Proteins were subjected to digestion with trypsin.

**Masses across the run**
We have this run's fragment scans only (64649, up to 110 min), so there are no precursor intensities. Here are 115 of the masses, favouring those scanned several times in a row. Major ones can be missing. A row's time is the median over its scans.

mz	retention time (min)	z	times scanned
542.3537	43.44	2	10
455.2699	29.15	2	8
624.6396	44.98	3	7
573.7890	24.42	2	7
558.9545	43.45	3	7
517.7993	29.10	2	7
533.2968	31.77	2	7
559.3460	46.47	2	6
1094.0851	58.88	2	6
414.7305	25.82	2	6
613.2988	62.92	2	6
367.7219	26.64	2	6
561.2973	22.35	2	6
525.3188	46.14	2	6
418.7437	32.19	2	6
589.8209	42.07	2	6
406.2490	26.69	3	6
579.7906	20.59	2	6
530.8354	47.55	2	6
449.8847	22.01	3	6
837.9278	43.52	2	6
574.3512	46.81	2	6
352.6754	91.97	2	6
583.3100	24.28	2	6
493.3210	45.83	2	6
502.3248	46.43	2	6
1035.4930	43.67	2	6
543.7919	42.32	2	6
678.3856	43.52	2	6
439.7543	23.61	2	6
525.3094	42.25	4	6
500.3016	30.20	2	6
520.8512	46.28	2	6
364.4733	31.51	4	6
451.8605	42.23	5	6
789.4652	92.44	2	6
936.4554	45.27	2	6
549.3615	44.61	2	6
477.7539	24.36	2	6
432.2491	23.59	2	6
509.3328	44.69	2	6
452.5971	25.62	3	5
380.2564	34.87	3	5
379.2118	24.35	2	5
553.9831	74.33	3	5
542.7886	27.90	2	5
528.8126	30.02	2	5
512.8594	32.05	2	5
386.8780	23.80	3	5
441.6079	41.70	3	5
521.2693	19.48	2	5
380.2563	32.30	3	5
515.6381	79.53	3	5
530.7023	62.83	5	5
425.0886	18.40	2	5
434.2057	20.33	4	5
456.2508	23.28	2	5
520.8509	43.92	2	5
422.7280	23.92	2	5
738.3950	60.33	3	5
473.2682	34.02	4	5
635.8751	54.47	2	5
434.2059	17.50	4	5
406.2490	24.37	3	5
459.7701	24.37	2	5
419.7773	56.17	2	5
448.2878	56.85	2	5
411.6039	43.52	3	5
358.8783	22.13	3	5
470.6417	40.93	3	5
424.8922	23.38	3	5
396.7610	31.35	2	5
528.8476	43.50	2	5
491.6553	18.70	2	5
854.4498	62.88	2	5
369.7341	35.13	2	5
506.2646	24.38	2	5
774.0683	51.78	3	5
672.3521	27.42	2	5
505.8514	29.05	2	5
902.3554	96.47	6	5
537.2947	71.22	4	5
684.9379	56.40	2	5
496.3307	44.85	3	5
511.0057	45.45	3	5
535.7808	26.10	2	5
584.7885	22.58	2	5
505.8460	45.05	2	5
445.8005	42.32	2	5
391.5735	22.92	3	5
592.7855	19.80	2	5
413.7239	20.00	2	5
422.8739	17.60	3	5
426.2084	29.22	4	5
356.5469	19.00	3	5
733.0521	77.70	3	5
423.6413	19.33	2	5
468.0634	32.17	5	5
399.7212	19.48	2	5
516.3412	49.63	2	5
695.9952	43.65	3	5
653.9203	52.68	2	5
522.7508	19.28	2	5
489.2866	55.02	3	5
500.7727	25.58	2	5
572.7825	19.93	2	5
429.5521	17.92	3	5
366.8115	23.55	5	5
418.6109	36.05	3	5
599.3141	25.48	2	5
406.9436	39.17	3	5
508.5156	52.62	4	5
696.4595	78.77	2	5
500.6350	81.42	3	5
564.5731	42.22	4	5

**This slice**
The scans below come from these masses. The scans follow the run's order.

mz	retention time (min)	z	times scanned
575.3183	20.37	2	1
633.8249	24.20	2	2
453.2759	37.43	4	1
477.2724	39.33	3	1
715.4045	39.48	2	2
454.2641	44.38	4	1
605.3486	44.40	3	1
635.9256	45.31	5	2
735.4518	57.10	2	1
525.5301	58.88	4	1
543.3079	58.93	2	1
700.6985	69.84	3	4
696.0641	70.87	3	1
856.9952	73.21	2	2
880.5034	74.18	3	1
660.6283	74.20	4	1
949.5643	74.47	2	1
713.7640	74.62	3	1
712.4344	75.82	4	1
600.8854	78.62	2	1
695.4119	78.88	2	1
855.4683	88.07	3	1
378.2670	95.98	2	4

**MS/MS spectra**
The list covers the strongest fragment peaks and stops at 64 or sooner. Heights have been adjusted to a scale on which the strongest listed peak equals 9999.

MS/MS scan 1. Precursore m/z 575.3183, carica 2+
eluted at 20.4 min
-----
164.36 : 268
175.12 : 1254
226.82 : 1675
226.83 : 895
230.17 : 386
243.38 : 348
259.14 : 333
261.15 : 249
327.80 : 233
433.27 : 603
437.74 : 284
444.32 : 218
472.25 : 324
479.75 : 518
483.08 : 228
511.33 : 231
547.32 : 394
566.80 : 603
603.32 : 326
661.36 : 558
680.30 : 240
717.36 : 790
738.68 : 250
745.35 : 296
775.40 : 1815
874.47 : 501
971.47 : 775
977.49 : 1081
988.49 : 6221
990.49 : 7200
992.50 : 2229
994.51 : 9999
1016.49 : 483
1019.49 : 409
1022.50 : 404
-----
Top candidate: (tmtpro)-QNGGNVTR, confident
Annotated peaks: 775.40 [b5] | 175.12 [y1] | 717.36 [y7] | 433.27 [b1] | 566.80 [prec-NH3^2+] | 661.36 [b4] | 874.47 [b6] | 547.32 [b2] | 259.14 [y2-NH3] | 603.32 [y6] | 472.25 [y4-NH3]

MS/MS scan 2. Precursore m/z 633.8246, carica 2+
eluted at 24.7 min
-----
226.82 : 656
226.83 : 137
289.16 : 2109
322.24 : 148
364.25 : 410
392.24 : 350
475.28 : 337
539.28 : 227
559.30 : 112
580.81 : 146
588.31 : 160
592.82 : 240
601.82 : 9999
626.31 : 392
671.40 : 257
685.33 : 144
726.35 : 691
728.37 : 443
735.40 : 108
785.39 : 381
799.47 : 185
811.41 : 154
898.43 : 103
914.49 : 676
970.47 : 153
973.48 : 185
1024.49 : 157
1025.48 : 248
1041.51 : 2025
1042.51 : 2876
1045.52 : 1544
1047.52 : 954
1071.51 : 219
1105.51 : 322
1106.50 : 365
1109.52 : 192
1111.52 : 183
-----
Top candidate: (tmtpro)-SM(ox)PVQDGGR, probable
Annotated peaks: 601.82 [prec-CH4SO^2+] | 289.16 [y3] | 914.49 [b6-CH4SO] | 728.37 [y7] | 364.25 [a1] | 392.24 [b1] | 475.28 [b2-CH4SO] | 671.40 [b4-CH4SO] | 539.28 [b2] | 811.41 [y8-CH4SO] | 735.40 [b4]

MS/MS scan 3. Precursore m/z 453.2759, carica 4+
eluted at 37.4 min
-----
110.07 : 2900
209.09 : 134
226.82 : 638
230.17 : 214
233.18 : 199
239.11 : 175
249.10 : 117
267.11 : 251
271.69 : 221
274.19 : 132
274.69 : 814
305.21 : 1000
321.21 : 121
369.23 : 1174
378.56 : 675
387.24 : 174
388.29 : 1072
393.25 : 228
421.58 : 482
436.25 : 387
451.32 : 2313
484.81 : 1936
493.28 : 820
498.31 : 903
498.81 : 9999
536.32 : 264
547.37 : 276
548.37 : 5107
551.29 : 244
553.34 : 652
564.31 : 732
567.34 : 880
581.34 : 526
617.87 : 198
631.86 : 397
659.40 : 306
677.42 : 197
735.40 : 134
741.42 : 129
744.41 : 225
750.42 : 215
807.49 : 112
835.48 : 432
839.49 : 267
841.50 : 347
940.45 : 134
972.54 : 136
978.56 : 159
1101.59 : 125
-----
Top candidate: (tmtpro)-MGAK(tmtpro)HEPK(tmtpro), confident
Annotated peaks: 498.81 [b4^2+] | 548.37 [y2] | 110.07 [immonium H] | 451.32 [y1] | 305.21 [intact tag] | 567.34 [b5^2+] | 493.28 [b2] | 274.69 [y2^2+] | 564.31 [b3] | 378.56 [b5^3+] | 421.58 [b6^3+] | 631.86 [b6^2+] | 436.25 [b1] | 659.40 [y6^2+] | 536.32 [a3] | 267.11 [internal HE] | 677.42 [y3] | 239.11 [internal HE-CO] | 249.10 [internal HE-H2O]

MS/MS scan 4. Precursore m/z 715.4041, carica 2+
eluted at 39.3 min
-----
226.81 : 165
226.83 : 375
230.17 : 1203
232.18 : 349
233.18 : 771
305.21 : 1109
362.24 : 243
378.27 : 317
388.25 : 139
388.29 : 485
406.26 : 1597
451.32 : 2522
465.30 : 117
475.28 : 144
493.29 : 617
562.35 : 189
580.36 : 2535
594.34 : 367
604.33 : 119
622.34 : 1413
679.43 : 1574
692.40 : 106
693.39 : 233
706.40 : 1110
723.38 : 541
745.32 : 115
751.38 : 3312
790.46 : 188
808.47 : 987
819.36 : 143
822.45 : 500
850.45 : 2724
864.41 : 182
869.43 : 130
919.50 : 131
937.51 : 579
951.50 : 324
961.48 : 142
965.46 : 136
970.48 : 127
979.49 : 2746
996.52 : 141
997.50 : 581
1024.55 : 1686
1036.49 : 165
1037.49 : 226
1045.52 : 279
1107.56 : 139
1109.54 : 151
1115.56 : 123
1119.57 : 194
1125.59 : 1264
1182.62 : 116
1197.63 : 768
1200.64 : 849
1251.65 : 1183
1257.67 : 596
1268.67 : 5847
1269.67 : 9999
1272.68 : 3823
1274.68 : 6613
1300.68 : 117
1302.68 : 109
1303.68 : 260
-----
Top candidate: (tmtpro)-TSEEVEK(tmtpro), confident
Annotated peaks: 751.38 [b4] | 979.49 [b6] | 850.45 [b5] | 580.36 [y2] | 451.32 [y1] | 1024.55 [y6] | 406.26 [b1] | 679.43 [y3] | 622.34 [b3] | 706.40 [prec-H2O^2+] | 305.21 [intact tag] | 808.47 [y4] | 493.29 [b2] | 937.51 [y5] | 723.38 [a4] | 822.45 [a5] | 594.34 [a3] | 951.50 [a6] | 378.27 [a1] | 562.35 [y2-H2O] | 790.46 [y4-H2O] | 475.28 [b2-H2O] | 961.48 [b6-H2O] | 919.50 [y5-H2O] | 604.33 [b3-H2O] | 465.30 [a2]

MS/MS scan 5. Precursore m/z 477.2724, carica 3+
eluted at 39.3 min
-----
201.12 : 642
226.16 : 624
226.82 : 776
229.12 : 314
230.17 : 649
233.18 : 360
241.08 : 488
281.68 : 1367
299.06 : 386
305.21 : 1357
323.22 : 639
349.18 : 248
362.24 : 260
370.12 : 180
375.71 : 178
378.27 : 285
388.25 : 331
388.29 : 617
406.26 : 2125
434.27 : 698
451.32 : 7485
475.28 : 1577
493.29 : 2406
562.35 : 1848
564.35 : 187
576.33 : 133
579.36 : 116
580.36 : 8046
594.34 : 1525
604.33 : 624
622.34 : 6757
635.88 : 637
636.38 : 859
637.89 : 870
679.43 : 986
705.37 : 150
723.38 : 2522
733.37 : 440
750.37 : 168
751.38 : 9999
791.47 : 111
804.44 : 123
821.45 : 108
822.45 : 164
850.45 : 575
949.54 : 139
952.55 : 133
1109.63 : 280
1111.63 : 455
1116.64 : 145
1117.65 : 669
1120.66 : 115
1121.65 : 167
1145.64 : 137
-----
The same neutral mass as scan 4, at another charge and at about the same time. Recurring here: scan 4's b1, b2, b3, b4, b5, y1, y2 and y3.
Top candidate: (tmtpro)-TSEEVEK(tmtpro), confident
Annotated peaks: 751.38 [b4] | 580.36 [y2] | 451.32 [y1] | 622.34 [b3] | 723.38 [a4] | 493.29 [b2] | 406.26 [b1] | 562.35 [y2-H2O] | 475.28 [b2-H2O] | 594.34 [a3] | 281.68 [y2-H2O^2+] | 305.21 [intact tag] | 679.43 [y3] | 201.12 [internal EV-CO] | 226.16 [y1^2+] | 604.33 [b3-H2O] | 850.45 [b5] | 733.37 [b4-H2O] | 229.12 [internal EV] | 378.27 [a1] | 822.45 [a5]

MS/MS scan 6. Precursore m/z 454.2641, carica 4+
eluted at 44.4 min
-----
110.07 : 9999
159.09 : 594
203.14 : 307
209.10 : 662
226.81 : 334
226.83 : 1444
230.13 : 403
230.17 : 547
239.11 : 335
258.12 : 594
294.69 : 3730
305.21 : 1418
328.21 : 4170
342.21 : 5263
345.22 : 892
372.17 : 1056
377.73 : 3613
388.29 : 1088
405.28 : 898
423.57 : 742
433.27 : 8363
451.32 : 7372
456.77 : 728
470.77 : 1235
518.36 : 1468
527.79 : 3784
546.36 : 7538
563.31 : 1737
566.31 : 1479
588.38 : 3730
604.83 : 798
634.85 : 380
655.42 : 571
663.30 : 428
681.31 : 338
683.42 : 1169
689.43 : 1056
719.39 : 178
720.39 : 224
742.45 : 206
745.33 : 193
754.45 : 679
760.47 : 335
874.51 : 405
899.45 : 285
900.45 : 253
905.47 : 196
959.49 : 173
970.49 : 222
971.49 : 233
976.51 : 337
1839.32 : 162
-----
Top candidate: (tmtpro)-QLHAWNATHK(tmtpro), confident
Annotated peaks: 110.07 [immonium H] | 433.27 [b1] | 546.36 [b2] | 451.32 [y1] | 342.21 [b3^2+] | 527.79 [b6^2+] | 294.69 [y2^2+] | 588.38 [y2] | 377.73 [b4^2+] | 563.31 [b7^2+] | 566.31 [y7^2+] | 518.36 [a2] | 305.21 [intact tag] | 470.77 [b5^2+] | 683.42 [b3] | 372.17 [internal AWN] | 689.43 [y3] | 405.28 [a1] | 345.22 [y3^2+] | 604.83 [b8-H2O^2+] | 423.57 [y8^3+] | 754.45 [b4] | 209.10 [internal HA] | 159.09 [immonium W] | 258.12 [internal AW] | 655.42 [a3] | 874.51 [y5] | 230.13 [internal AW-CO] | 634.85 [y8^2+] | 760.47 [y4] | 239.11 [internal TH] | 742.45 [y4-H2O]

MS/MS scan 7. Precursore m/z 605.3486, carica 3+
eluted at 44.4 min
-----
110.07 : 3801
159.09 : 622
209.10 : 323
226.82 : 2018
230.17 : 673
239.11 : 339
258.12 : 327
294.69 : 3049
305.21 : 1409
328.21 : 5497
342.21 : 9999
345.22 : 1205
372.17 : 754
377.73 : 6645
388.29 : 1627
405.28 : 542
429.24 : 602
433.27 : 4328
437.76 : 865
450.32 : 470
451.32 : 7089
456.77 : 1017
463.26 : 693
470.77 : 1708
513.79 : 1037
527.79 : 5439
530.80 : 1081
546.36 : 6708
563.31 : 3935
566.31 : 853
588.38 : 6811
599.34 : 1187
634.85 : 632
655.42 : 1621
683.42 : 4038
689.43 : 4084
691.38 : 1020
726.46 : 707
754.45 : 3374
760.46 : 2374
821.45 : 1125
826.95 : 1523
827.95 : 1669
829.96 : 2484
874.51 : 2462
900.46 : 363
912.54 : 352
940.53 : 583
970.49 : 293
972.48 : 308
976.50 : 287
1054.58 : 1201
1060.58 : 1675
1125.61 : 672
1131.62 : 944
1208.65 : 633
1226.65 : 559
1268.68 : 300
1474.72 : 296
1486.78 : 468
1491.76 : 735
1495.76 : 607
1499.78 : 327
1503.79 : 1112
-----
Same neutral mass as scan 6, at another charge and at about the same time. Shared peaks include scan 6's y2, y2^2+, y3, y3^2+, y4, y5, y7^2+ and y8^2+.
Top candidate: (tmtpro)-QLHAWNATHK(tmtpro), confident
Annotated peaks: 342.21 [b3^2+] | 451.32 [y1] | 588.38 [y2] | 546.36 [b2] | 377.73 [b4^2+] | 527.79 [b6^2+] | 433.27 [b1] | 689.43 [y3] | 683.42 [b3] | 563.31 [b7^2+] | 110.07 [immonium H] | 754.45 [b4] | 294.69 [y2^2+] | 874.51 [y5] | 760.46 [y4] | 470.77 [b5^2+] | 1060.58 [y6] | 655.42 [a3] | 305.21 [intact tag] | 345.22 [y3^2+] | 1054.58 [b6] | 599.34 [prec-H2O^3+] | 530.80 [y6^2+] | 1131.62 [y7] | 437.76 [y5^2+] | 566.31 [y7^2+] | 372.17 [internal AWN] | 726.46 [a4] | 1125.61 [b7] | 1208.65 [b8-H2O] | 634.85 [y8^2+] | 159.09 [immonium W] | 429.24 [y5-NH3^2+] | 940.53 [b5] | 1226.65 [b8] | 405.28 [a1] | 912.54 [a5] | 239.11 [internal TH] | 258.12 [internal AW] | 209.10 [internal HA] | 1268.68 [y8]

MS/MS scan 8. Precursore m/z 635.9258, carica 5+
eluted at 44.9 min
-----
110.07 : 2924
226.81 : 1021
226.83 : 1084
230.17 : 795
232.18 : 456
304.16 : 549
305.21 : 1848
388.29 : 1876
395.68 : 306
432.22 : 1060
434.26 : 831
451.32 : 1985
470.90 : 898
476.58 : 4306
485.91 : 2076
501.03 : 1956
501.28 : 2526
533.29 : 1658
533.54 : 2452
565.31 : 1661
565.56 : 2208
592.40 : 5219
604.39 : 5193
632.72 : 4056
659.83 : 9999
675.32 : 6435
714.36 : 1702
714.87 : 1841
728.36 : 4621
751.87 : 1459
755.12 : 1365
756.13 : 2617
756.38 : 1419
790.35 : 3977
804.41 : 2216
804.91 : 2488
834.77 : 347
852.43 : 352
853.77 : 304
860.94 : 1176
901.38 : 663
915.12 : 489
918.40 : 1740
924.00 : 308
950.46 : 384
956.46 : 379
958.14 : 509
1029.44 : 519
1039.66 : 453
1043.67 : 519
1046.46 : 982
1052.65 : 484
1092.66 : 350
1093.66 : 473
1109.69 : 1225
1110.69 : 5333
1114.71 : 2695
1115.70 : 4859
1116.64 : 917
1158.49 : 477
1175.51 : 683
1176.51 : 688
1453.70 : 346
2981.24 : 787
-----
Top candidate: no peptide assigned

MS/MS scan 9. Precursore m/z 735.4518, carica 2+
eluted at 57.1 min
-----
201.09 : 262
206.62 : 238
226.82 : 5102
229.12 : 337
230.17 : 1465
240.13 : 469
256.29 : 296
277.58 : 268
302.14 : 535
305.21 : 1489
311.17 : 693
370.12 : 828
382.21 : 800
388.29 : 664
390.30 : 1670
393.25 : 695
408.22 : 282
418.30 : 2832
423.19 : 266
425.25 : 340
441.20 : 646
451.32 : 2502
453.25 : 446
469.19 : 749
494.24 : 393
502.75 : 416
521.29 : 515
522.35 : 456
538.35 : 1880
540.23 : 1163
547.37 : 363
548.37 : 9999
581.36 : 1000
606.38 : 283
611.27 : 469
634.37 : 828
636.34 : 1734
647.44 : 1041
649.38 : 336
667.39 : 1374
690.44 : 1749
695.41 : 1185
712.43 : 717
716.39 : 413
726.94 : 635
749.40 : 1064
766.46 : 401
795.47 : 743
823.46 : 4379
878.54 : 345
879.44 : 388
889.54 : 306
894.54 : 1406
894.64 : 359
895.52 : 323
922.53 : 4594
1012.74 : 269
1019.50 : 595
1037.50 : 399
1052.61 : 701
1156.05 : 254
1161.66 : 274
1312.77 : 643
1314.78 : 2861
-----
Top candidate: (tmtpro)-LYNQVPK(tmtpro), confident
Annotated peaks: 548.37 [y2] | 922.53 [b5] | 823.46 [b4] | 418.30 [b1] | 451.32 [y1] | 390.30 [a1] | 305.21 [intact tag] | 894.54 [a5] | 695.41 [b3] | 647.44 [y3] | 581.36 [b2] | 795.47 [a4] | 1052.61 [y6] | 726.94 [prec-NH3^2+] | 889.54 [y5]

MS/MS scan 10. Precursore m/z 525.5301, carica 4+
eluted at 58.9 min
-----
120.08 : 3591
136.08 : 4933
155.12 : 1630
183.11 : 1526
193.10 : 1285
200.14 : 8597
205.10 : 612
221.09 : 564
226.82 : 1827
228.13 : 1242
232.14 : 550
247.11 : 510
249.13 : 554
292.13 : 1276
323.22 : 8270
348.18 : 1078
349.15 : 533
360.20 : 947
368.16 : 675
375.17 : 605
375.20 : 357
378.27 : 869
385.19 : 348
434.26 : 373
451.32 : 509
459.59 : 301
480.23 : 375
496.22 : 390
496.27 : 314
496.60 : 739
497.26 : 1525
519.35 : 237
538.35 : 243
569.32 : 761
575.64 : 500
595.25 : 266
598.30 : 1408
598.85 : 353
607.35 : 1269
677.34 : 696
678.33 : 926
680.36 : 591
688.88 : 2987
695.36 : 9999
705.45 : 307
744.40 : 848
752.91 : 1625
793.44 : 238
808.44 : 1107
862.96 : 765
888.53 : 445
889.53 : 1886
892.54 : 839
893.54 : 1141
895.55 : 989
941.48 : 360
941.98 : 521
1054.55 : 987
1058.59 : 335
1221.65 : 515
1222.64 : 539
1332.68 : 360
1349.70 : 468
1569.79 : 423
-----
Top candidate: (tmtpro)-NIFGYQYTIPTHQGR, probable
Annotated peaks: 695.36 [y6] | 136.08 [immonium Y] | 120.08 [immonium F] | 497.26 [y4] | 598.30 [y5] | 808.44 [y7] | 348.18 [y6^2+] | 1054.55 [y9-H2O] | 360.20 [y3] | 678.33 [y6-NH3] | 677.34 [y6-H2O] | 368.16 [internal FGY] | 249.13 [y4^2+] | 232.14 [y2] | 349.15 [internal GYQ] | 496.22 [internal FGYQ] | 480.23 [y4-NH3]

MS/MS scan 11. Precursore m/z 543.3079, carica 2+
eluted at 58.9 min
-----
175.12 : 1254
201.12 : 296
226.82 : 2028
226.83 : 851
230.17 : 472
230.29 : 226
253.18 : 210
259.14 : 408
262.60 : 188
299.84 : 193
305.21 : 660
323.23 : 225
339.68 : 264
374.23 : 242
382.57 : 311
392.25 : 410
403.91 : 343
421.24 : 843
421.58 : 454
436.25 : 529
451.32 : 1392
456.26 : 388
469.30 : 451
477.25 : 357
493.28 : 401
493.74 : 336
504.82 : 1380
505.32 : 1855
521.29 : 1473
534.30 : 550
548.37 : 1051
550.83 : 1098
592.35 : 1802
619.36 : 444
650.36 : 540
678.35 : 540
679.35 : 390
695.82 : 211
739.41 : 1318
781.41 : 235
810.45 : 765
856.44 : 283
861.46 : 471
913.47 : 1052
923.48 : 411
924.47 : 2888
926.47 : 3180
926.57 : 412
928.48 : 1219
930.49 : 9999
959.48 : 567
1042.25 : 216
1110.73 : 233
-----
Top candidate: (tmtpro)-MGVFATR, confident
Annotated peaks: 592.35 [b3] | 739.41 [b4] | 175.12 [y1] | 810.45 [b5] | 305.21 [intact tag] | 534.30 [prec-H2O^2+] | 650.36 [y6] | 436.25 [b1] | 259.14 [y2-NH3] | 493.28 [b2] | 477.25 [y4-NH3]

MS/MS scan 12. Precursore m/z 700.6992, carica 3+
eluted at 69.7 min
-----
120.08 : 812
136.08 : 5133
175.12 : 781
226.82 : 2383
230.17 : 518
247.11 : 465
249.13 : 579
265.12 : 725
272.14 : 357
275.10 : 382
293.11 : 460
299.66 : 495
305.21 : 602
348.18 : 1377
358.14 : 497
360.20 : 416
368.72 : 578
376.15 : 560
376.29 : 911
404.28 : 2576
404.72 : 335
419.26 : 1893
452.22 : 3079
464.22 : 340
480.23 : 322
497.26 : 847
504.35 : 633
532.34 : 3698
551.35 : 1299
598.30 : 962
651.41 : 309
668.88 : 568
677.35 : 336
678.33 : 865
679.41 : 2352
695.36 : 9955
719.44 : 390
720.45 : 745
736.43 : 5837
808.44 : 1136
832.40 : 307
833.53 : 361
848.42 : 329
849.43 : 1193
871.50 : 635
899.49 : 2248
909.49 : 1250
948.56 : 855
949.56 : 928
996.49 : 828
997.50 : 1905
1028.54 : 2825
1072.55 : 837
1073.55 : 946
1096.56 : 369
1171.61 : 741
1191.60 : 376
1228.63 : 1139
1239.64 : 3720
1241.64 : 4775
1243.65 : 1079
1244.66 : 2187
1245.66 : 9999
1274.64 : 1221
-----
Against scan 10, this peptide measures about 0.98 Da heavier. The peaks in common include that scan's y3, y4, y4^2+, y5, y6, y6^2+ and y7.
Top candidate: (tmtpro)-NIFGYQ(deam)YTIPTHQGR, confident
Annotated peaks: 695.36 [y6] | 736.43 [b4] | 136.08 [immonium Y] | 532.34 [b2] | 1028.54 [b6] | 679.41 [b3] | 899.49 [b5] | 419.26 [b1] | 348.18 [y6^2+] | 909.49 [y8] | 1274.64 [b8-H2O] | 808.44 [y7] | 598.30 [y5] | 1073.55 [y9 13C] | 678.33 [y6-NH3] | 497.26 [y4] | 1072.55 [y9] | 120.08 [immonium F] | 175.12 [y1] | 265.12 [internal YT] | 871.50 [a5] | 504.35 [a2] | 305.21 [intact tag] | 249.13 [y4^2+] | 299.66 [y5^2+] | 247.11 [internal YT-H2O] | 293.11 [internal YQ(deam)] | 360.20 [y3] | 1191.60 [b7] | 464.22 [internal PTHQ] | 677.35 [y6-H2O] | 404.72 [y7^2+] | 480.23 [y4-NH3] | 651.41 [a3]

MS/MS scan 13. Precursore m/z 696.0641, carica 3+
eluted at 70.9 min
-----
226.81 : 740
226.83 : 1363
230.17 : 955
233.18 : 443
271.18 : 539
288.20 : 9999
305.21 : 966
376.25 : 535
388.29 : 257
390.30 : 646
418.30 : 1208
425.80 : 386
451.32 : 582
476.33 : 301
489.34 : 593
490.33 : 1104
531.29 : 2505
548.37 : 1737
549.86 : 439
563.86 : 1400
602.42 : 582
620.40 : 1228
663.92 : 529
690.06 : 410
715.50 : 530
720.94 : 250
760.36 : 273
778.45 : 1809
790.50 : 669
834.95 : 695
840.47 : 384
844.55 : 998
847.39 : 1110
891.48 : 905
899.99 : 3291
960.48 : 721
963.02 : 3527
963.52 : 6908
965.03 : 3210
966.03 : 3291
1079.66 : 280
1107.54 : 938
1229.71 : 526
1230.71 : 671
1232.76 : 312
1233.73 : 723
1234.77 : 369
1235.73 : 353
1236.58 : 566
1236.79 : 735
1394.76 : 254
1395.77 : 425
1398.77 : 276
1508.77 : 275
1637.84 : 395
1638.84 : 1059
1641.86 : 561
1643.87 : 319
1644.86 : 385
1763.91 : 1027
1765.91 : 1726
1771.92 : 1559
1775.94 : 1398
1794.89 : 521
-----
Top candidate: (tmtpro)-IK(tmtpro)EFLSNDQDIR, confident
Annotated peaks: 288.20 [y2] | 899.99 [b10^2+] | 531.29 [y4] | 778.45 [b8^2+] | 563.86 [b4^2+] | 620.40 [b5^2+] | 418.30 [b1] | 847.39 [y7] | 490.33 [b3^2+] | 305.21 [intact tag] | 1107.54 [y9] | 891.48 [b10-NH3^2+] | 960.48 [y8] | 834.95 [y11^2+] | 390.30 [a1] | 1236.58 [y10] | 271.18 [y2-NH3] | 663.92 [b6^2+] | 690.06 [prec-H2O^3+] | 425.80 [b2^2+] | 760.36 [y6] | 720.94 [b7^2+]
Probably co-isolated: (tmtpro)-ALILEPK(tmtpro) [z=2] - 451.32 [y1] | 489.34 [b2] | 548.37 [y2] | 602.42 [b3] | 715.50 [b4] | 790.50 [y4] | 844.55 [b5]

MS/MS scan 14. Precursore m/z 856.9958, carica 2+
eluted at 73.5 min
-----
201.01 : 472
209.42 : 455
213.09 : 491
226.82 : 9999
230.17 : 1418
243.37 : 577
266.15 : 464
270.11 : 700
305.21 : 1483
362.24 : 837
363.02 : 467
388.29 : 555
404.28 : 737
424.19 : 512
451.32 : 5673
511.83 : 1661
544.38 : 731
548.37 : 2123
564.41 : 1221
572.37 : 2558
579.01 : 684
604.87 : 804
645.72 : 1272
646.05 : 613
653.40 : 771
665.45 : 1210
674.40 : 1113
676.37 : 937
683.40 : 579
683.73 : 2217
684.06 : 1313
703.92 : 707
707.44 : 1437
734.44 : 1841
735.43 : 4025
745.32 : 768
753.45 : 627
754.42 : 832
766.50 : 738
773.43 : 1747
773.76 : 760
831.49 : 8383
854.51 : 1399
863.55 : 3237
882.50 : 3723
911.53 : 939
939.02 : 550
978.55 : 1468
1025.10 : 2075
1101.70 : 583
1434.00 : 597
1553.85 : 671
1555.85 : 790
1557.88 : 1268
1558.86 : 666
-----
Top candidate: (tmtpro)-GPLYFPPADK(tmtpro), confident
Annotated peaks: 831.49 [y5] | 451.32 [y1] | 735.43 [b4] | 882.50 [b5] | 572.37 [b3] | 734.44 [y4] | 305.21 [intact tag] | 978.55 [y6] | 707.44 [a4] | 854.51 [a5] | 362.24 [b1] | 544.38 [a3] | 266.15 [internal PPA]

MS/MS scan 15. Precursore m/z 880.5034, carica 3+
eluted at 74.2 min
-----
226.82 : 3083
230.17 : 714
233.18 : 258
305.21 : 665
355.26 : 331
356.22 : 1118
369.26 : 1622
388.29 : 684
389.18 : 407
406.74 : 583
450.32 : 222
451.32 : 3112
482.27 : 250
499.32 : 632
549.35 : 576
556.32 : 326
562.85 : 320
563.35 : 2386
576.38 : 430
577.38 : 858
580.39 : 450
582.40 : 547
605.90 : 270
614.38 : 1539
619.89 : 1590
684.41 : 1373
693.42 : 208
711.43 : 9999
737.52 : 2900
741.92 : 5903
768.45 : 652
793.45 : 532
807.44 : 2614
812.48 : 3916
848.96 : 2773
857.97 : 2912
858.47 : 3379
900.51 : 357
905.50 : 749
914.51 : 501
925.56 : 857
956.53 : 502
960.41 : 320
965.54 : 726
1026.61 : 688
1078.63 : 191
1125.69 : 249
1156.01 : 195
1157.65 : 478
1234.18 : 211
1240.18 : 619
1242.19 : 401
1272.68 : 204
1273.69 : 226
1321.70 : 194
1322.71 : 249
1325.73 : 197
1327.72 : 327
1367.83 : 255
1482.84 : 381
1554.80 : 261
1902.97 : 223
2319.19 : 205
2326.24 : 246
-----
Top candidate: (tmtpro)-K(tmtpro)PYQLEDMTITPYK(tmtpro), confident
Annotated peaks: 711.43 [y3] | 741.92 [b7^2+] | 812.48 [y4] | 858.47 [b9^2+ 13C] | 451.32 [y1] | 857.97 [b9^2+] | 737.52 [b1] | 848.96 [b9-H2O^2+] | 807.44 [b8^2+] | 563.35 [b4^2+] | 369.26 [b1^2+] | 619.89 [b5^2+] | 614.38 [y2] | 684.41 [b6^2+] | 356.22 [y3^2+] | 925.56 [y5] | 905.50 [b10-H2O^2+] | 1026.61 [y6] | 305.21 [intact tag] | 499.32 [b3^2+] | 406.74 [y4^2+] | 914.51 [b10^2+] | 1157.65 [y7] | 389.18 [internal PYQ] | 1482.84 [b7] | 1125.69 [b4] | 1273.69 [y8 13C] | 1902.97 [y13] | 693.42 [y3-H2O] | 1272.68 [y8]

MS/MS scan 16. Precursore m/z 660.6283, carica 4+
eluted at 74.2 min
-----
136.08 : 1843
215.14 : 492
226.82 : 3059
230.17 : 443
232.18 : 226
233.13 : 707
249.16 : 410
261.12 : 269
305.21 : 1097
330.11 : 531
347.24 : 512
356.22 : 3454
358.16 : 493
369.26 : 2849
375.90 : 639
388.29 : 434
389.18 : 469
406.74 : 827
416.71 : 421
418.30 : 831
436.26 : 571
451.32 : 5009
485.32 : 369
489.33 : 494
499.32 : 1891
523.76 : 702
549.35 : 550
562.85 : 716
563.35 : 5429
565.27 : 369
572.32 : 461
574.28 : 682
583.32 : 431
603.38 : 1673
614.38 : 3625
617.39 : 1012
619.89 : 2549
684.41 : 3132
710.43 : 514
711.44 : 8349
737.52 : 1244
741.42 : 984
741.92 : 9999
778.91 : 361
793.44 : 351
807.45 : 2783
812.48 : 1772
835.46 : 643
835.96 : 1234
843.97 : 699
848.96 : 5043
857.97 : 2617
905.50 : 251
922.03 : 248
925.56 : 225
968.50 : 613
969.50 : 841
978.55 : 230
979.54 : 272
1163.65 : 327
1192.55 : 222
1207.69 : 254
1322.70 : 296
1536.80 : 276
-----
The same neutral mass as scan 15, in a different charge state and at about the same time. Recurring here: that scan's b9^2+, y1, y2, y3, y3^2+, y4, y4^2+ and y5.
Top candidate: (tmtpro)-K(tmtpro)PYQLEDMTITPYK(tmtpro), confident
Annotated peaks: 741.92 [b7^2+] | 711.44 [y3] | 563.35 [b4^2+] | 848.96 [b9-H2O^2+] | 451.32 [y1] | 614.38 [y2] | 356.22 [y3^2+] | 684.41 [b6^2+] | 369.26 [b1^2+] | 807.45 [b8^2+] | 857.97 [b9^2+] | 619.89 [b5^2+] | 499.32 [b3^2+] | 136.08 [immonium Y] | 812.48 [y4] | 737.52 [b1] | 305.21 [intact tag] | 406.74 [y4^2+] | 233.13 [internal PY-CO] | 358.16 [internal LED] | 215.14 [internal TI] | 389.18 [internal PYQ] | 261.12 [internal PY] | 905.50 [b10-H2O^2+] | 925.56 [y5]

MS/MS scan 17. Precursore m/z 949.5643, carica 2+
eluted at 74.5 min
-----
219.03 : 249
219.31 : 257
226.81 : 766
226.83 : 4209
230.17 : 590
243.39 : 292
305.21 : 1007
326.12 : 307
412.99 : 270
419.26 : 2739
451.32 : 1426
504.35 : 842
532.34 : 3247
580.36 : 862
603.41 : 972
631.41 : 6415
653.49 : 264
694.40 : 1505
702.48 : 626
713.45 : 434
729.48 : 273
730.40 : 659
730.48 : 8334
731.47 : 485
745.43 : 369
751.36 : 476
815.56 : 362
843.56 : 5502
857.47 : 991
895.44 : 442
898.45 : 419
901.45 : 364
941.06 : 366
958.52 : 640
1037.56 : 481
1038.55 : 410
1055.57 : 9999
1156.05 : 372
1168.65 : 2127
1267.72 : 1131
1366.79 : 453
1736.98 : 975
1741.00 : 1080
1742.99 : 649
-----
Top candidate: (tmtpro)-NLVVIPTYNEK(tmtpro), confident
Annotated peaks: 1055.57 [y6] | 730.48 [b4] | 631.41 [b3] | 843.56 [b5] | 532.34 [b2] | 419.26 [b1] | 1168.65 [y7] | 694.40 [y3] | 451.32 [y1] | 1267.72 [y8] | 305.21 [intact tag] | 857.47 [y4] | 603.41 [a3] | 580.36 [y2] | 504.35 [a2] | 958.52 [y5] | 702.48 [a4] | 1037.56 [y6-H2O] | 1366.79 [y9] | 713.45 [b4-NH3] | 1038.55 [y6-NH3] | 941.06 [prec-NH3^2+] | 815.56 [a5]

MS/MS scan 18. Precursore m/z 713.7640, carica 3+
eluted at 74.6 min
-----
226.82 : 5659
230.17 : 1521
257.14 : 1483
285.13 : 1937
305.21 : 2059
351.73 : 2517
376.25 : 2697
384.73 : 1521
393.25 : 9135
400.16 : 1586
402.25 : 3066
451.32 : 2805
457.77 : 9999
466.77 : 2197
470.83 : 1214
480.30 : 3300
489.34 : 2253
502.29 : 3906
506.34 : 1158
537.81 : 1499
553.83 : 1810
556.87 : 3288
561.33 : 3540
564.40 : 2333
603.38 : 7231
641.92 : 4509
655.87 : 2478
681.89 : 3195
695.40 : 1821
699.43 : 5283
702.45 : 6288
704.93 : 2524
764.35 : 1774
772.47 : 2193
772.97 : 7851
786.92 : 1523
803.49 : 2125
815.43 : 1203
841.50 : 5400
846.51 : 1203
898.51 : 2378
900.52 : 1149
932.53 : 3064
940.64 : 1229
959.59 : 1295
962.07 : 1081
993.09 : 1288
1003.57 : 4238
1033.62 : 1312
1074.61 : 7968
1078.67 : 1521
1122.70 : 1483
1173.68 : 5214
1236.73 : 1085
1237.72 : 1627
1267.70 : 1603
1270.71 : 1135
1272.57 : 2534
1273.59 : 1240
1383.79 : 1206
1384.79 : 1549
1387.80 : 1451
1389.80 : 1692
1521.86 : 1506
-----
Top candidate: (tmtpro)-RQTGVIFPADSVK(tmtpro)L, probable
Annotated peaks: 480.30 [b6^2+] | 564.40 [y2] | 305.21 [intact tag] | 695.40 [b10^2+] | 553.83 [b7^2+] | 1033.62 [y7] | 959.59 [b6] | 846.51 [b5]
Probably co-isolated: (tmtpro)-ALNVTEAAVHFDGITAGK(tmtpro)K(tmtpro) [z=4] - 451.32 [y1] | 489.34 [b2] | 603.38 [b3] | 702.45 [b4] | 803.49 [b5] | 940.64 [y3] | 1003.57 [b7] | 1074.61 [b8] | 1173.68 [b9]

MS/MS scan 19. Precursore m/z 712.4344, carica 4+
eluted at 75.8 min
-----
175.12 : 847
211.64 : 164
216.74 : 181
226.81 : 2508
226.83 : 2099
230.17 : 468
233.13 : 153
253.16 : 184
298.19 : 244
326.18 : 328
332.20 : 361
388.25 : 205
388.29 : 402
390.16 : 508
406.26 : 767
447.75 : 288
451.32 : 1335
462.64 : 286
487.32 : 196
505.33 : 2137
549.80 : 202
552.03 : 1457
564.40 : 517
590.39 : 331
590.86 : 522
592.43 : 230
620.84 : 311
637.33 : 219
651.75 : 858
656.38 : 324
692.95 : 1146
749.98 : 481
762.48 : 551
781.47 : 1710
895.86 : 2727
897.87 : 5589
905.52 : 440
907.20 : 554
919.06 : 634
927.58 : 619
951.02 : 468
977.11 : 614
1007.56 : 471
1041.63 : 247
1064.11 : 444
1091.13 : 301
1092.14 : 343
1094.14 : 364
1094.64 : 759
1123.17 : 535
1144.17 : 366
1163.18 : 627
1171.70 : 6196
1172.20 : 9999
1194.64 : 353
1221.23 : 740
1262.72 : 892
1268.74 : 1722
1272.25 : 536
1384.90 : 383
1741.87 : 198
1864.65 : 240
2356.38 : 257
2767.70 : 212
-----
Top candidate: (tmtpro)-TVPYEVAEIRPQVGGIIIK(tmtpro)R, confident
Annotated peaks: 1172.20 [y18^2+ 13C] | 1171.70 [y18^2+] | 505.33 [b2] | 781.47 [y18^3+] | 552.03 [y12^3+] | 692.95 [y10^2+] | 651.75 [y15^3+] | 175.12 [y1] | 406.26 [b1] | 1221.23 [y19^2+] | 919.06 [y14-NH3^2+] | 1163.18 [y18-NH3^2+] | 927.58 [y14^2+] | 977.11 [y15^2+] | 762.48 [y11-NH3^2+] | 1123.17 [y17^2+] | 390.16 [internal PYE] | 1007.56 [b16^2+] | 951.02 [b15^2+] | 1064.11 [b17^2+] | 1384.90 [y10] | 590.39 [y2-NH3] | 1041.63 [y16^2+] | 487.32 [b2-H2O]

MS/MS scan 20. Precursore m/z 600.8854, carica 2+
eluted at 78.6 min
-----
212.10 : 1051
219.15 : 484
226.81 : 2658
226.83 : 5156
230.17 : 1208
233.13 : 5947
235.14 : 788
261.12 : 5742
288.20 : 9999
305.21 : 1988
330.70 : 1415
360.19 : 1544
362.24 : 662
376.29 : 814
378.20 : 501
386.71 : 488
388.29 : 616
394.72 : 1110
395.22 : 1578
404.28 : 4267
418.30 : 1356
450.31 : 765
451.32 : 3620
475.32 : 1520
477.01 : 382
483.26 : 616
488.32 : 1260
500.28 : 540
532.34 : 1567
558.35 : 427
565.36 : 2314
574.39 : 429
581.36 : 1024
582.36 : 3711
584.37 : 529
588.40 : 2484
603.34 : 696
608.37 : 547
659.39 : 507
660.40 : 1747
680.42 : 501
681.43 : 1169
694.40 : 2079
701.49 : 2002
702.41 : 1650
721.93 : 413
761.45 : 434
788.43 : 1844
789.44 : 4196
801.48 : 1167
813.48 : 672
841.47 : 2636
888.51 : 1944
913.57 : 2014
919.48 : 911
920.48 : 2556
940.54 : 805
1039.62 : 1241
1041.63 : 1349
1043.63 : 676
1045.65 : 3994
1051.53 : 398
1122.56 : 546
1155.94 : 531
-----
Top candidate: (tmtpro)-GLIIPDLR, possible
Annotated peaks: 288.20 [y2] | 588.40 [b3] | 913.57 [b6] | 701.49 [b4] | 305.21 [intact tag] | 475.32 [b2] | 362.24 [b1] | 483.26 [y4-NH3] | 500.28 [y4]
Probably co-isolated: (tmtpro)-LNQEMMAVMK(tmtpro) [z=3] - 451.32 [y1] | 532.34 [b2] | 582.36 [y2] | 660.40 [b3] | 681.43 [y3] | 789.44 [b4] | 920.48 [b5] | 1051.53 [b6] | 1122.56 [b7]

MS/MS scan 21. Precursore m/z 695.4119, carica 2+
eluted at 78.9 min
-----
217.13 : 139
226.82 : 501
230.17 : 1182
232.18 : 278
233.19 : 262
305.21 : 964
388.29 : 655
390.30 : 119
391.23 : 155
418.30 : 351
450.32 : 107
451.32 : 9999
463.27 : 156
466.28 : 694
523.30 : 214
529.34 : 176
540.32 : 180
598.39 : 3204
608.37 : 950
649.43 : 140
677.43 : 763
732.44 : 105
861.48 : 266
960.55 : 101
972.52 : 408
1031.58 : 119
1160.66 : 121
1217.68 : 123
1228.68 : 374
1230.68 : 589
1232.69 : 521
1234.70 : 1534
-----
Top candidate: (tmtpro)-IWQEVALAR, probable
Annotated peaks: 305.21 [intact tag] | 972.52 [y8] | 418.30 [b1] | 861.48 [b4] | 529.34 [y5] | 390.30 [a1] | 1031.58 [b6] | 732.44 [b3] | 960.55 [b5]

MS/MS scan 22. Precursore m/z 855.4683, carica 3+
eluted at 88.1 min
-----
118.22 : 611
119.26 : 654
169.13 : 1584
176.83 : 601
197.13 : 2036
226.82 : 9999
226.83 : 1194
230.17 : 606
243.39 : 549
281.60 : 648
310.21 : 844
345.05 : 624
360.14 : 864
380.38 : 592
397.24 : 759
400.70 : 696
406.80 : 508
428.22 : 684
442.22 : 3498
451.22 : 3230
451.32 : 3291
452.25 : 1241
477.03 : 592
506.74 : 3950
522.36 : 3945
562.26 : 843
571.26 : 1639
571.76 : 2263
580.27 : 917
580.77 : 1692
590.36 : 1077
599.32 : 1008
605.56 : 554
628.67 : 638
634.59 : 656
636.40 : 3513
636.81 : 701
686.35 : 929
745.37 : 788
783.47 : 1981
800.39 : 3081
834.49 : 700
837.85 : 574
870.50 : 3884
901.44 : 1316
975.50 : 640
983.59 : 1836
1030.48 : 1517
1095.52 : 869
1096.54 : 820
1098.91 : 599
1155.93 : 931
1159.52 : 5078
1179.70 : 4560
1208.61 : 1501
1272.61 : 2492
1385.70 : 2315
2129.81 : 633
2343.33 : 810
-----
Top candidate: (tmtpro)-M(ox)FSNTEELLPVISFNAK(tmtpro), confident
Annotated peaks: 1159.52 [b7] | 1179.70 [y8] | 522.36 [y2] | 870.50 [y5] | 636.40 [y3] | 451.32 [y1] | 800.39 [b4] | 1272.61 [b8] | 1385.70 [b9] | 197.13 [internal PV] | 783.47 [y4] | 983.59 [y6] | 169.13 [internal PV-CO] | 1030.48 [b6] | 1208.61 [b8-CH4SO] | 901.44 [b5] | 452.25 [b1] | 590.36 [y8^2+] | 599.32 [b2] | 686.35 [b3] | 1095.52 [b7-CH4SO] | 360.14 [internal TEE] | 310.21 [internal LPV] | 397.24 [internal PVIS]

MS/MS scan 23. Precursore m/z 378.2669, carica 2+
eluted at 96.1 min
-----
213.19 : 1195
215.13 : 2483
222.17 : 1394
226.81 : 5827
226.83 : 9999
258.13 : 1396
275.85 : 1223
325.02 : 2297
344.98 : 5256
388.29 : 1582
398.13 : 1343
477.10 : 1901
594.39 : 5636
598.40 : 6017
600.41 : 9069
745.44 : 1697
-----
Top candidate: no reliable match

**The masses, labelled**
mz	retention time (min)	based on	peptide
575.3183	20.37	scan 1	(tmtpro)-QNGGNVTR
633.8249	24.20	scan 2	(tmtpro)-SM(ox)PVQDGGR
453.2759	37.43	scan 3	(tmtpro)-MGAK(tmtpro)HEPK(tmtpro)
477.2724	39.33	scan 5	(tmtpro)-TSEEVEK(tmtpro)
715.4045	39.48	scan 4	(tmtpro)-TSEEVEK(tmtpro)
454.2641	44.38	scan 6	(tmtpro)-QLHAWNATHK(tmtpro)
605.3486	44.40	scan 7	(tmtpro)-QLHAWNATHK(tmtpro)
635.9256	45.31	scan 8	unlabelled
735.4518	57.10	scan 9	(tmtpro)-LYNQVPK(tmtpro)
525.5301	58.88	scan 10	(tmtpro)-NIFGYQYTIPTHQGR
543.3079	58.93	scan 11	(tmtpro)-MGVFATR
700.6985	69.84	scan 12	(tmtpro)-NIFGYQ(deam)YTIPTHQGR
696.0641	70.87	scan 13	(tmtpro)-IK(tmtpro)EFLSNDQDIR
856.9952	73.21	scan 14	(tmtpro)-GPLYFPPADK(tmtpro)
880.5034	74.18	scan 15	(tmtpro)-K(tmtpro)PYQLEDMTITPYK(tmtpro)
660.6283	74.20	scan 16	(tmtpro)-K(tmtpro)PYQLEDMTITPYK(tmtpro)
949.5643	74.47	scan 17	(tmtpro)-NLVVIPTYNEK(tmtpro)
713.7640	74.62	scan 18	(tmtpro)-RQTGVIFPADSVK(tmtpro)L
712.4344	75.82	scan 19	(tmtpro)-TVPYEVAEIRPQVGGIIIK(tmtpro)R
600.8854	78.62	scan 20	(tmtpro)-GLIIPDLR (only a guess)
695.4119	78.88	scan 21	(tmtpro)-IWQEVALAR
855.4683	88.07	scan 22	(tmtpro)-M(ox)FSNTEELLPVISFNAK(tmtpro)
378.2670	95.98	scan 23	unlabelled